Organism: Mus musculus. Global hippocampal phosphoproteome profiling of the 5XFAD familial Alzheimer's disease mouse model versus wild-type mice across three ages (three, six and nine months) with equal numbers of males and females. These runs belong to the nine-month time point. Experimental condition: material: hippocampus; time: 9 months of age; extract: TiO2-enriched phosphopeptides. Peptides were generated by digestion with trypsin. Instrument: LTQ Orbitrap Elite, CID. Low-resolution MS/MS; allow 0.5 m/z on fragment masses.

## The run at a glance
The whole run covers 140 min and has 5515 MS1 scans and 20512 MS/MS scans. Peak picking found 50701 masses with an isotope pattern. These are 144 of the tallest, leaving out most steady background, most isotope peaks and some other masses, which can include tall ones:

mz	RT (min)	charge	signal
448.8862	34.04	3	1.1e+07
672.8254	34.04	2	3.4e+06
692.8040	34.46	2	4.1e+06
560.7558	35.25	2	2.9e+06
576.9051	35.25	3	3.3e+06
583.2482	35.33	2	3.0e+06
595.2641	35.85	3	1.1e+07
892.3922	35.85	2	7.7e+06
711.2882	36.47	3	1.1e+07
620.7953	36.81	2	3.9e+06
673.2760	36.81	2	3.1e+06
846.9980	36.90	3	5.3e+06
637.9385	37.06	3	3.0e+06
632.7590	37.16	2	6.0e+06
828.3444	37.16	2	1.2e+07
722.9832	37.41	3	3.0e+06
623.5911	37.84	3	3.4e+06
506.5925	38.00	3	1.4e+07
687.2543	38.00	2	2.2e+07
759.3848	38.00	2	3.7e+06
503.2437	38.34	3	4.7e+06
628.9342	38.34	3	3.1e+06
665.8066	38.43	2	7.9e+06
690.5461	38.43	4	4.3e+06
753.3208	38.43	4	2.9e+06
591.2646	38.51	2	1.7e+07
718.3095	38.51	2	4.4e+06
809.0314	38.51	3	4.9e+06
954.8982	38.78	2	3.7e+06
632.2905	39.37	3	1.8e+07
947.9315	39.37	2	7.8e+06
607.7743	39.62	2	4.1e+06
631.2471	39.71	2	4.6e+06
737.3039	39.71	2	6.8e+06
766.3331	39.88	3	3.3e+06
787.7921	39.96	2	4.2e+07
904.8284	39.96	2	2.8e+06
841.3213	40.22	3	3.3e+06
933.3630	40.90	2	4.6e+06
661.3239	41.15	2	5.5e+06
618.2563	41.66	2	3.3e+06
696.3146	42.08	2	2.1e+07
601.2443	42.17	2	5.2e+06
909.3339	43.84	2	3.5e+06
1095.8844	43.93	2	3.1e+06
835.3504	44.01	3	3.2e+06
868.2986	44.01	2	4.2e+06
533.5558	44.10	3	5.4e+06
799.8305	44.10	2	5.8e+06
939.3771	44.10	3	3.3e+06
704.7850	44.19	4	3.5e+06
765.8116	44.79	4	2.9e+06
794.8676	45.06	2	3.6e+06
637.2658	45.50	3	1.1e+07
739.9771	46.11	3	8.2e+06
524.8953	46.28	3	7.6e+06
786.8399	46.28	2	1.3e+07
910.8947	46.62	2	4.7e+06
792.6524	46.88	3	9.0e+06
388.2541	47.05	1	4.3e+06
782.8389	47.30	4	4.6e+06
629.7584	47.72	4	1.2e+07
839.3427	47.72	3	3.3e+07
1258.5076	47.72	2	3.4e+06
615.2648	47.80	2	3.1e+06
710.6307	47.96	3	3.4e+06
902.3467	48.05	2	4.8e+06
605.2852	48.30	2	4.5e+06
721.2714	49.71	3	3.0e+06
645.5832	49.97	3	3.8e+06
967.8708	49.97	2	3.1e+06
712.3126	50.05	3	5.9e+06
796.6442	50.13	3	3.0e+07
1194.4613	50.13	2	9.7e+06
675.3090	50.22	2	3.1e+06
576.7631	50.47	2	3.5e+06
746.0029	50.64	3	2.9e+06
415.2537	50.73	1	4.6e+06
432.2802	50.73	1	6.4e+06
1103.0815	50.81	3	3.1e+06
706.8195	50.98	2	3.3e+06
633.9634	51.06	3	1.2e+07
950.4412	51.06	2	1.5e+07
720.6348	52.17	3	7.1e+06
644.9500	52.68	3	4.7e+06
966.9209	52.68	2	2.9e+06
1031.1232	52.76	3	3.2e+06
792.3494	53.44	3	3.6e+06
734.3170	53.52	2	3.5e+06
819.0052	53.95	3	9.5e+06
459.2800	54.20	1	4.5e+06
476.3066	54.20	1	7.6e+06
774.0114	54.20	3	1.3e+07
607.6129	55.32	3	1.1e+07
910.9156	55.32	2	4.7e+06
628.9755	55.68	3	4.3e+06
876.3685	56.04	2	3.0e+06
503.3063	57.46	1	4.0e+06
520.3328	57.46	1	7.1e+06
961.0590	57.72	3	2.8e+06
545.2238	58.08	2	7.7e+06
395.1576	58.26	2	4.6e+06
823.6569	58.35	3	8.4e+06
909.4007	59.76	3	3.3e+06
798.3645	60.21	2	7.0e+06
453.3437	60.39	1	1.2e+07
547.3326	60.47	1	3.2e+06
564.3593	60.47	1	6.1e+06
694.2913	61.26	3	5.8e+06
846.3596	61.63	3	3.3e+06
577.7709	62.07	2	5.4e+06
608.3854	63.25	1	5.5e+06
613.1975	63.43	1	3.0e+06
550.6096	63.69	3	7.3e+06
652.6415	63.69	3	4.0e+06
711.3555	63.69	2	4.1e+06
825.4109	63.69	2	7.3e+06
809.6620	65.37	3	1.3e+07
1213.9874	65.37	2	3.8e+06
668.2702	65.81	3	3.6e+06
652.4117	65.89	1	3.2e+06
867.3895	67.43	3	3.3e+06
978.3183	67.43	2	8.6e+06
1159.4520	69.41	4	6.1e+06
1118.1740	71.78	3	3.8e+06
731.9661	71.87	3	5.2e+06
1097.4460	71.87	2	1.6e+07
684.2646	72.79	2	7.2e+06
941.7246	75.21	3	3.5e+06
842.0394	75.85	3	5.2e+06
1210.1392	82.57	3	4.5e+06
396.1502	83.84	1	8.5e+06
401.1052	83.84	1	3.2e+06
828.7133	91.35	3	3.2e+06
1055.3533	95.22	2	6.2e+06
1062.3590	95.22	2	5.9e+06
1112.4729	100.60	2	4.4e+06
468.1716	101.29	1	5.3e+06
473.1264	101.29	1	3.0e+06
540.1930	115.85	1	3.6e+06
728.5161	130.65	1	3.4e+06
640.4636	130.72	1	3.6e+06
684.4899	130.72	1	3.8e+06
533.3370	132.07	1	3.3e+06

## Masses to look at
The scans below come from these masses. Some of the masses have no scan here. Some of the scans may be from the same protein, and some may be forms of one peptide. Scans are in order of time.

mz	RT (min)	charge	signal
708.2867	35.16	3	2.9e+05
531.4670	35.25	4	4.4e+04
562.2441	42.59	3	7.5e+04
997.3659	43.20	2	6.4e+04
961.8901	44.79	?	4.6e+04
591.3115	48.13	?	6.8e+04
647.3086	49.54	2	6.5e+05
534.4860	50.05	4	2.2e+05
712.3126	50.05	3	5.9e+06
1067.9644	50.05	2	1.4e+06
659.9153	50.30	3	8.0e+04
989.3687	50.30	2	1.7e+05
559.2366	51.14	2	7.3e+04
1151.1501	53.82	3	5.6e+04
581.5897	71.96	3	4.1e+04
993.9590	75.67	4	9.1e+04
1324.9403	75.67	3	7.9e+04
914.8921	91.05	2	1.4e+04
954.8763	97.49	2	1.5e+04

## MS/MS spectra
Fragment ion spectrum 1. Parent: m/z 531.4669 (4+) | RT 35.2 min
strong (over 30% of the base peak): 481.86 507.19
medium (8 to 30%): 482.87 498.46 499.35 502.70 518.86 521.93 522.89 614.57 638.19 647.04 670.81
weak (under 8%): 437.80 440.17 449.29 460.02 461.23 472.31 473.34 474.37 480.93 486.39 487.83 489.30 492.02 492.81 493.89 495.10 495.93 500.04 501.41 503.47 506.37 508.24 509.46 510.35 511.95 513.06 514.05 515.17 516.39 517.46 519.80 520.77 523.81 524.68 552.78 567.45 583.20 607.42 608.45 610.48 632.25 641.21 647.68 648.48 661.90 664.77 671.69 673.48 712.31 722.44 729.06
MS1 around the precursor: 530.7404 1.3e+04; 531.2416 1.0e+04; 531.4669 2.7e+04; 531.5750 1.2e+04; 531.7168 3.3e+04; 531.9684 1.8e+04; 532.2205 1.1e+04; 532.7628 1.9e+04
Rank 1: LANHDEGS[+79.9663]DDEEEETPKK - 98%
Source protein: Coiled-coil and C2 domain-containing protein 1A (Cc2d1a, Q8K1A6)
Matched peaks: 461.23 = b9-H3PO4²⁺; 473.34 = y4; 481.86 = y12³⁺; 507.19 = precursor-H3PO4⁴⁺; 518.86 = b10-H3PO4²⁺; 647.04 = y16³⁺; 670.81 = y17³⁺

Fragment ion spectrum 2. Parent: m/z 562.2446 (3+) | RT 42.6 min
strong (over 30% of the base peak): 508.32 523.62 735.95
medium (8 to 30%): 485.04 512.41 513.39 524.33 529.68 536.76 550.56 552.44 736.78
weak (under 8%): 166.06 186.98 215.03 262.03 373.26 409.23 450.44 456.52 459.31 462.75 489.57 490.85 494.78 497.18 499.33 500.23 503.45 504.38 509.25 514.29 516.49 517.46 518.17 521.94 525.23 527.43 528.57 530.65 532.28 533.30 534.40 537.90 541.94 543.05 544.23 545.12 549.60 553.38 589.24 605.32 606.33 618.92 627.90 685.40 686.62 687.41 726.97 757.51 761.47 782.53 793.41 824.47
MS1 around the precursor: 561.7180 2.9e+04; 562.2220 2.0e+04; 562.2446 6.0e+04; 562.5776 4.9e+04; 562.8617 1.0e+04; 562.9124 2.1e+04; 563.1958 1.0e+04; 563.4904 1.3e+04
Rank 1: TLTDEVNS[+79.9663]PDSDRR - 98%
Source protein: SWI/SNF complex subunit SMARCC2 (Smarcc2, Q6PDG5)
Matched peaks: 215.03 = b2; 485.04 = y12-H2O³⁺; 529.68 = precursor-H3PO4³⁺; 627.90 = y10²⁺; 685.40 = y11²⁺; 735.95 = y12²⁺

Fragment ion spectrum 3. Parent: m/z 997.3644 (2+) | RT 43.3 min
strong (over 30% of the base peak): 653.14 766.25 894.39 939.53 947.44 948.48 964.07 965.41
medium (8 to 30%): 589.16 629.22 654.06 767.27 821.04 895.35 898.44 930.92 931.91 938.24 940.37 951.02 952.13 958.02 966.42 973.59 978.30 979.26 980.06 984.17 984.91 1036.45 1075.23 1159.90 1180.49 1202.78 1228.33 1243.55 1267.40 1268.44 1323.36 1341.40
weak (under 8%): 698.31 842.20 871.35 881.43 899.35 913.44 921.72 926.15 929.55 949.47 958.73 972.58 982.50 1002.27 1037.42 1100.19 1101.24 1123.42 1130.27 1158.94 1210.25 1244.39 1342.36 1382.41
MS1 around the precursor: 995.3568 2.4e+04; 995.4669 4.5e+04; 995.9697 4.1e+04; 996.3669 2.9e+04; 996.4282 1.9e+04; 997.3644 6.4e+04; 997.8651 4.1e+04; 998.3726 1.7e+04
Rank 1: S[+79.9663]GEEEDSGSAAQLGM[+15.9949]C[+57.0215]NR - 90%; alternatively SGEEEDS[+79.9663]GSAAQLGM[+15.9949]C[+57.0215]NR - 5%
The site of the modification is ambiguous.
Source protein: Huntingtin (Htt, P42859)
Matched peaks for the first candidate: 629.22 = b6-H3PO4; 653.14 = y5; 654.06 = y5 13C; 766.25 = y6; 767.27 = y6 13C; 821.04 = y15²⁺; 871.35 = b8; 894.39 = y7; 895.35 = y7 13C; 947.44 = y8-H2O; 948.48 = precursor-H3PO4²⁺; 958.02 = b9; 965.41 = y8; 966.42 = y8 13C; 1002.27 = b11-H3PO4; 1036.45 = y9; 1037.42 = y9 13C; 1100.19 = b11; 1101.24 = b11 13C; 1123.42 = y10; 1130.27 = b12-H3PO4; 1180.49 = y11; 1210.25 = b12-H2O; 1228.33 = b12; 1243.55 = b13-H3PO4; 1244.39 = b13-H3PO4 13C; 1267.40 = y12; 1268.44 = y12 13C; 1323.36 = b13-H2O; 1341.40 = b13; 1342.36 = b13 13C; 1382.41 = y13

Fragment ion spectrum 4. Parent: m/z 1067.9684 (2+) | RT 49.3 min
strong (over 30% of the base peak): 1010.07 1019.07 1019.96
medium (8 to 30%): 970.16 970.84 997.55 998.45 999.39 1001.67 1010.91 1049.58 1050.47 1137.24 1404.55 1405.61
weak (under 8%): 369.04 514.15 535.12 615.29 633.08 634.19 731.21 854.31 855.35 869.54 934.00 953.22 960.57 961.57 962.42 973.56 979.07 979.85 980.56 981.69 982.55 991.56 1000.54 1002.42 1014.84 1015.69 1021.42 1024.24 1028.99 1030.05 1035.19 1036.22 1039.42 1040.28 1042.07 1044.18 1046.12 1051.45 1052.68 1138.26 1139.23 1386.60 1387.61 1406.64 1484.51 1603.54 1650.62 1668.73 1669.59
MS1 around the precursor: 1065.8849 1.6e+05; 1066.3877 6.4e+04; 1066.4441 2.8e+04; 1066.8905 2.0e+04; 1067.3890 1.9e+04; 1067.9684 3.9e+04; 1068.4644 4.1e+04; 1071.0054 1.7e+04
Rank 1: GNKS[+79.9663]PS[+79.9663]PPPDGSPAATPEIR - 95%
Source protein: Myc box-dependent-interacting protein 1 (Bin1, O08539)
Matched peaks: 369.04 = b4-H3PO4; 514.15 = y4; 615.29 = y5; 633.08 = b6-H3PO4; 634.19 = b6-H3PO4 13C; 731.21 = b6; 854.31 = y8; 855.35 = y8 13C; 982.55 = y18²⁺; 998.45 = y10; 999.39 = y10 13C; 1019.07 = precursor-H3PO4²⁺; 1137.24 = b10; 1138.26 = b10 13C; 1386.60 = y14-H2O; 1404.55 = y14; 1405.61 = y14 13C; 1603.54 = b16-H2O; 1650.62 = y16-H2O; 1668.73 = y16; 1669.59 = y16 13C

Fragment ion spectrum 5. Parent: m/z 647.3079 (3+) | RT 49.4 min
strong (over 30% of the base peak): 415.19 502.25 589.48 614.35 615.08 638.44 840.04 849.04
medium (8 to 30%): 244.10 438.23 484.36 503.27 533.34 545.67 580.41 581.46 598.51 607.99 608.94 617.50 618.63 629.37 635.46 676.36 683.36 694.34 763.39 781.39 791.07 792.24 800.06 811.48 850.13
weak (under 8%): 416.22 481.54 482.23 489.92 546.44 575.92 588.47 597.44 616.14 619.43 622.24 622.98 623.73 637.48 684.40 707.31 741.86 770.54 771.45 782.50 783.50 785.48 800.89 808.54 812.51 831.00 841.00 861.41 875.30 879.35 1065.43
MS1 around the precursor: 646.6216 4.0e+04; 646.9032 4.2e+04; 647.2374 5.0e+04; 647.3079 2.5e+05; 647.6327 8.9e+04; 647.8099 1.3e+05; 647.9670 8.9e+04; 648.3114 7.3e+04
Rank 1: VN[+0.9840]HEPEPASGASPGAT[+79.9663]IPK - 80%; alternatively VNHEPEPASGAS[+79.9663]PGATIPK via the M+1 peak - 10%; alternatively none of these - 10%
Source protein: Myc box-dependent-interacting protein 1 (Bin1, O08539)
Matched peaks for the first candidate: 244.10 = y2; 438.23 = b8²⁺; 481.54 = b9²⁺; 484.36 = y11-H3PO4²⁺; 533.34 = y11²⁺; 545.67 = b11²⁺; 589.48 = b12²⁺; 608.94 = y5; 615.08 = precursor-H3PO4³⁺; 617.50 = y13²⁺; 637.48 = b13²⁺; 763.39 = y7; 792.24 = b16²⁺; 800.06 = b17-H3PO4²⁺; 849.04 = b17²⁺; 875.30 = b8; 1065.43 = y11

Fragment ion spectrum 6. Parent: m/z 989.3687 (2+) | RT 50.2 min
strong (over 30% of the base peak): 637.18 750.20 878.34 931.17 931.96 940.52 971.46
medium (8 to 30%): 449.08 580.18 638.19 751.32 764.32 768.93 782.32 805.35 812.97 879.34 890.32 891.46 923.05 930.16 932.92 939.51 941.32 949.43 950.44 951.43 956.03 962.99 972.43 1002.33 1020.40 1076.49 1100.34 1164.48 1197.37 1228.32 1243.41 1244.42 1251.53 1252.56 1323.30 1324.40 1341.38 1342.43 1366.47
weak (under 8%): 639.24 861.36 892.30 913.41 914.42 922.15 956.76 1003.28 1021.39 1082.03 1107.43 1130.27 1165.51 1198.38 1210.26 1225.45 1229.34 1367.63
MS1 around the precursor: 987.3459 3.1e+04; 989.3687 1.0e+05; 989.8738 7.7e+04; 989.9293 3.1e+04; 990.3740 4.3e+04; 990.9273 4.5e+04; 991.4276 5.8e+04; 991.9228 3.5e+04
Against scan 3, the neutral mass is about 15.99 Da lighter. Shared peaks include that scan's b11, b12 and b13. Moved by the same mass: scan 3's y5 to 637.18, y6 to 750.20, y7 to 878.34, y8 to 949.43, y9 to 1020.40.
Rank 1: S[+79.9663]GEEEDSGSAAQLGMC[+57.0215]NR - 95%; alternatively SGEEEDS[+79.9663]GSAAQLGMC[+57.0215]NR - 5%
The site of the modification is ambiguous.
Source protein: Huntingtin (Htt, P42859)
Matched peaks for the first candidate: 449.08 = y3; 580.18 = y4; 637.18 = y5; 638.19 = y5 13C; 750.20 = y6; 751.32 = y6 13C; 812.97 = y15²⁺; 861.36 = y7-NH3; 878.34 = y7; 879.34 = y7 13C; 930.16 = a9; 931.17 = b10-H3PO4; 940.52 = precursor-H3PO4²⁺; 949.43 = y8; 950.44 = y8 13C; 1002.33 = b11-H3PO4; 1003.28 = b11-H3PO4 13C; 1020.40 = y9; 1021.39 = y9 13C; 1100.34 = b11; 1107.43 = y10; 1130.27 = b12-H3PO4; 1164.48 = y11; 1165.51 = y11 13C; 1210.26 = b12-H2O; 1228.32 = b12; 1229.34 = b12 13C; 1243.41 = b13-H3PO4; 1244.42 = b13-H3PO4 13C; 1251.53 = y12; 1252.56 = y12 13C; 1324.40 = b13-NH3; 1341.38 = b13; 1342.43 = b13 13C; 1366.47 = y13; 1367.63 = y13 13C

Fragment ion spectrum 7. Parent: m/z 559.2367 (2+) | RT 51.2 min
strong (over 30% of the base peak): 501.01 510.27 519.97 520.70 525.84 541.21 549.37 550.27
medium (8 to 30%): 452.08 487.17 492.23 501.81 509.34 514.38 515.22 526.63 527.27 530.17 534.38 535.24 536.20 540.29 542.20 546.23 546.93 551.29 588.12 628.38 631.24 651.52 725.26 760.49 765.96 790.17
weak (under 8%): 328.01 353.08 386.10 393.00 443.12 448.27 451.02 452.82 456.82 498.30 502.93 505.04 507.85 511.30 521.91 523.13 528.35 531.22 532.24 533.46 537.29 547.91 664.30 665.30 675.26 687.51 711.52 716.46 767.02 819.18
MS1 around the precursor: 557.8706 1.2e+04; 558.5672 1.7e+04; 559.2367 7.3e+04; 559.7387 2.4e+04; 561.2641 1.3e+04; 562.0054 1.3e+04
Rank 1: EVVDSTTSS[+79.9663]L - 50%; alternatively EVVDSTTS[+79.9663]SL - 35%; alternatively EVVDSTT[+79.9663]SSL - 10%
The site of the modification is ambiguous.
Source protein: Metabotropic glutamate receptor 2 (Grm2, Q14BI2)
Matched peaks for the first candidate: 328.01 = b3; 386.10 = y3; 443.12 = b4; 487.17 = y4; 510.27 = precursor-H3PO4²⁺; 530.17 = b5; 531.22 = b5 13C; 550.27 = precursor-H2O²⁺; 588.12 = y5; 631.24 = b6; 675.26 = y6; 790.17 = y7; 819.18 = b8

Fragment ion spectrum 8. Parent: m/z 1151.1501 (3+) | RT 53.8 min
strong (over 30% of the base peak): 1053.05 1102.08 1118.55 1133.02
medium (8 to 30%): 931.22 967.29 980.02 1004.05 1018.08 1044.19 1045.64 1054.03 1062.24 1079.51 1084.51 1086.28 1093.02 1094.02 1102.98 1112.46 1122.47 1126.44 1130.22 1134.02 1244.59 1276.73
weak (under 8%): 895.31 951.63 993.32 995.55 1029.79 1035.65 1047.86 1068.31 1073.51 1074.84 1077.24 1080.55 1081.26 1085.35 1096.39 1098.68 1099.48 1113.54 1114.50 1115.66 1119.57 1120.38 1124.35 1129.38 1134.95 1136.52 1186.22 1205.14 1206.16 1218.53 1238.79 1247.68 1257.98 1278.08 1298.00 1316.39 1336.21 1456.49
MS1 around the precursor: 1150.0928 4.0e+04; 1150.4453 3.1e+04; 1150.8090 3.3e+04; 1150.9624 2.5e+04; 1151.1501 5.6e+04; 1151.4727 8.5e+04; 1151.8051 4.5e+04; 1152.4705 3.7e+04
Rank 1: unassigned

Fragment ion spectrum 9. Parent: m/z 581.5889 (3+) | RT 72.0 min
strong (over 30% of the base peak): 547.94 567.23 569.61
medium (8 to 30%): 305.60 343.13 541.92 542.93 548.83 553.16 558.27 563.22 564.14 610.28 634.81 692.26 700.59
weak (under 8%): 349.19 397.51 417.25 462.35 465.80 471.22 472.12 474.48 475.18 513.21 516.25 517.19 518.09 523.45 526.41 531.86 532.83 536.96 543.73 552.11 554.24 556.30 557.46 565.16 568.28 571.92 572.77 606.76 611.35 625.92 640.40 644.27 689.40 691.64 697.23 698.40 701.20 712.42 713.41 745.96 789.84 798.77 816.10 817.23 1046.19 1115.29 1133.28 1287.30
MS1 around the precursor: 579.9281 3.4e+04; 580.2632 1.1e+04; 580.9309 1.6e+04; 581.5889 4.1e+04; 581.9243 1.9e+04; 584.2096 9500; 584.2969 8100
Rank 1: FS[+79.9663]IGSDEDDSPGLPVK - 60%; alternatively FSIGS[+79.9663]DEDDSPGLPVK - 40%
The site of the modification is ambiguous.
Source protein: Anion exchange protein 3 (Slc4a3, P16283)
Matched peaks for the first candidate: 305.60 = y6²⁺; 343.13 = y3; 417.25 = b8-H3PO4²⁺; 513.21 = y5; 518.09 = b10-H3PO4²⁺; 558.27 = b10-H2O²⁺; 567.23 = b10²⁺; 610.28 = y6; 611.35 = y6 13C; 644.27 = b12²⁺; 697.23 = y7; 698.40 = y7 13C; 700.59 = b13²⁺ or b14-H3PO4²⁺; 816.10 = b7; 1046.19 = b9; 1115.29 = b10-H2O; 1133.28 = b10; 1287.30 = b12

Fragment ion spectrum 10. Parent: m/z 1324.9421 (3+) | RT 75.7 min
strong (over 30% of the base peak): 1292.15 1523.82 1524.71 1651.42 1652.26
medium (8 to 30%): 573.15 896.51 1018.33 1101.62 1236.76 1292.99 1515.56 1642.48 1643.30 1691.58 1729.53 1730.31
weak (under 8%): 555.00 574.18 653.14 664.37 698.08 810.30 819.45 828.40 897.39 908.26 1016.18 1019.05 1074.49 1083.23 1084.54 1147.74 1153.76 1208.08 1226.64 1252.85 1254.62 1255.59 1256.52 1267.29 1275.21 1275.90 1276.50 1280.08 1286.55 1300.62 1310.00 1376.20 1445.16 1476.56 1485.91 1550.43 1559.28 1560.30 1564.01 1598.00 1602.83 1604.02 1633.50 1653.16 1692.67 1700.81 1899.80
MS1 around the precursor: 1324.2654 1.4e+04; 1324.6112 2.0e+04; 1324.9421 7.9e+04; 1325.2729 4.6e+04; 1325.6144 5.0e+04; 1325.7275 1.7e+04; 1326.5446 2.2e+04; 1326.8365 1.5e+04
Rank 1: S[+79.9663]PSYGVPSAPPTLEGSAEEPFPGGGEGPRPGPSSEQLNR via the M+1 peak - 90%; alternatively SPS[+79.9663]YGVPSAPPTLEGSAEEPFPGGGEGPRPGPSSEQLNR via the M+1 peak - 10%
The site of the modification is ambiguous.
Source protein: Mitochondrial outer membrane protein SLC25A46 (Slc25a46, Q9CQS4)
Matched peaks for the first candidate: 573.15 = b6-H3PO4; 574.18 = b6-H3PO4 13C; 653.14 = b6-H2O; 698.08 = y13²⁺; 819.45 = y16²⁺; 828.40 = b9-H3PO4; 896.51 = y18²⁺; 908.26 = b9-H2O; 1018.33 = y20²⁺; 1083.23 = y21²⁺; 1084.54 = y10; 1101.62 = y33³⁺; 1226.64 = y24²⁺; 1236.76 = y37³⁺ or b13-H3PO4; 1292.15 = precursor-H3PO4³⁺; 1376.20 = y27²⁺; 1515.56 = y30-NH3²⁺; 1523.82 = y14 or y30²⁺; 1559.28 = y31²⁺; 1602.83 = y32²⁺; 1642.48 = y33-H2O²⁺; 1651.42 = y33²⁺; 1700.81 = y34²⁺; 1729.53 = y35²⁺

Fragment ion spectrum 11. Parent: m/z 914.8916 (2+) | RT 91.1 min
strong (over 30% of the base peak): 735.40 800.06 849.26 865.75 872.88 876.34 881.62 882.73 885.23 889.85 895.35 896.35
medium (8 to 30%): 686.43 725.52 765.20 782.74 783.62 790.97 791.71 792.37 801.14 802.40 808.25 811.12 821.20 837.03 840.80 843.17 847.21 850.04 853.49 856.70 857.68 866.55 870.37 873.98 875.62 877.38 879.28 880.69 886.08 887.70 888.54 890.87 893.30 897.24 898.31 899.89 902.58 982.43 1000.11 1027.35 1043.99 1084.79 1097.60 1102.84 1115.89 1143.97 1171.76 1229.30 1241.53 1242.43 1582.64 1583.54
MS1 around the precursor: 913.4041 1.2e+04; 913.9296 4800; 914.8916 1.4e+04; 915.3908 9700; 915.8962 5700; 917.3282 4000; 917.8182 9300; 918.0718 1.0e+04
Rank 1: QLTVES[+79.9663]DESGDDLLDI - 45%; alternatively QLTVESDES[+79.9663]GDDLLDI - 30%; alternatively QLT[+79.9663]VESDESGDDLLDI - 10%
The site of the modification is ambiguous.
Source protein: Sodium leak channel NALCN (Nalcn, Q8BXR5)
Matched peaks for the first candidate: 847.21 = y8; 853.49 = b7; 865.75 = precursor-H3PO4²⁺; 982.43 = b8; 1241.53 = b11; 1242.43 = b11 13C; 1582.64 = b14; 1583.54 = b14 13C

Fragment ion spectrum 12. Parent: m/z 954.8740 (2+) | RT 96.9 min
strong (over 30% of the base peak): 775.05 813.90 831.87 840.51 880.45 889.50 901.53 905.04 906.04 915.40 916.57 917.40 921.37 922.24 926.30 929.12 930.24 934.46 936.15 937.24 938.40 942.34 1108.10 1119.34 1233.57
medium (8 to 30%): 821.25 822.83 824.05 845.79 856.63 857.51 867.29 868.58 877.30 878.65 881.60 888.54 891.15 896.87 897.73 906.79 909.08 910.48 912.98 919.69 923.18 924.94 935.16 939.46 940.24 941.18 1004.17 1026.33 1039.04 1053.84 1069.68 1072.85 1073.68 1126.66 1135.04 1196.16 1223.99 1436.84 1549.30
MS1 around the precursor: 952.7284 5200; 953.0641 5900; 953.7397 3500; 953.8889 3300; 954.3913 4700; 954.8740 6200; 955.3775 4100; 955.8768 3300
Rank 1: QLTVES[+79.9663]DES[+79.9663]GDDLLDI - 60%; alternatively QLT[+79.9663]VESDES[+79.9663]GDDLLDI - 15%; alternatively QLT[+79.9663]VES[+79.9663]DESGDDLLDI - 10%
The site of the modification is ambiguous.
Source protein: Sodium leak channel NALCN (Nalcn, Q8BXR5)
Matched peaks for the first candidate: 906.04 = precursor-H3PO4²⁺

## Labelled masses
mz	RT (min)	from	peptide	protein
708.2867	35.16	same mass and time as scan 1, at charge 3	LANHDEGS[+79.9663]DDEEEETPKK	Cc2d1a
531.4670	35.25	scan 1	LANHDEGS[+79.9663]DDEEEETPKK	Cc2d1a
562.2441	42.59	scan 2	TLTDEVNS[+79.9663]PDSDRR	Smarcc2
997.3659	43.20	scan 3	S[+79.9663]GEEEDSGSAAQLGM[+15.9949]C[+57.0215]NR (site uncertain)	Htt
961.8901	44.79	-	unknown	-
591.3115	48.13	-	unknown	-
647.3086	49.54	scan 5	VN[+0.9840]HEPEPASGASPGAT[+79.9663]IPK (modification uncertain)	Bin1
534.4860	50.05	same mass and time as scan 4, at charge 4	GNKS[+79.9663]PS[+79.9663]PPPDGSPAATPEIR	Bin1
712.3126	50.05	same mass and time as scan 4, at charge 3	GNKS[+79.9663]PS[+79.9663]PPPDGSPAATPEIR	Bin1
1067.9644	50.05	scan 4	GNKS[+79.9663]PS[+79.9663]PPPDGSPAATPEIR	Bin1
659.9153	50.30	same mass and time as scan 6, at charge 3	S[+79.9663]GEEEDSGSAAQLGMC[+57.0215]NR (site uncertain)	Htt
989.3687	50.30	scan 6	S[+79.9663]GEEEDSGSAAQLGMC[+57.0215]NR (site uncertain)	Htt
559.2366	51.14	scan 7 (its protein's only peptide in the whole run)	EVVDSTTSS[+79.9663]L (site uncertain)	Grm2 (rests on one peptide)
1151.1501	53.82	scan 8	unknown	-
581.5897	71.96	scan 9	FS[+79.9663]IGSDEDDSPGLPVK (site uncertain)	Slc4a3
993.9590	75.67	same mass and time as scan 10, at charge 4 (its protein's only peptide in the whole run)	S[+79.9663]PSYGVPSAPPTLEGSAEEPFPGGGEGPRPGPSSEQLNR via the M+1 peak (site uncertain)	Slc25a46 (rests on one peptide)
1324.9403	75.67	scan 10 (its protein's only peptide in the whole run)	S[+79.9663]PSYGVPSAPPTLEGSAEEPFPGGGEGPRPGPSSEQLNR via the M+1 peak (site uncertain)	Slc25a46 (rests on one peptide)
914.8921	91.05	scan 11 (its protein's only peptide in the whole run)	QLTVES[+79.9663]DESGDDLLDI (site uncertain)	Nalcn (rests on one peptide)
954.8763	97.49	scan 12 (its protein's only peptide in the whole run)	QLTVES[+79.9663]DES[+79.9663]GDDLLDI (site uncertain)	Nalcn (rests on one peptide)

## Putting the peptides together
- Scans 4 and 5: 2 peptides of Myc box-dependent-interacting protein 1 (Bin1, O08539). These scans cover residues 293-331 of its 588 residues.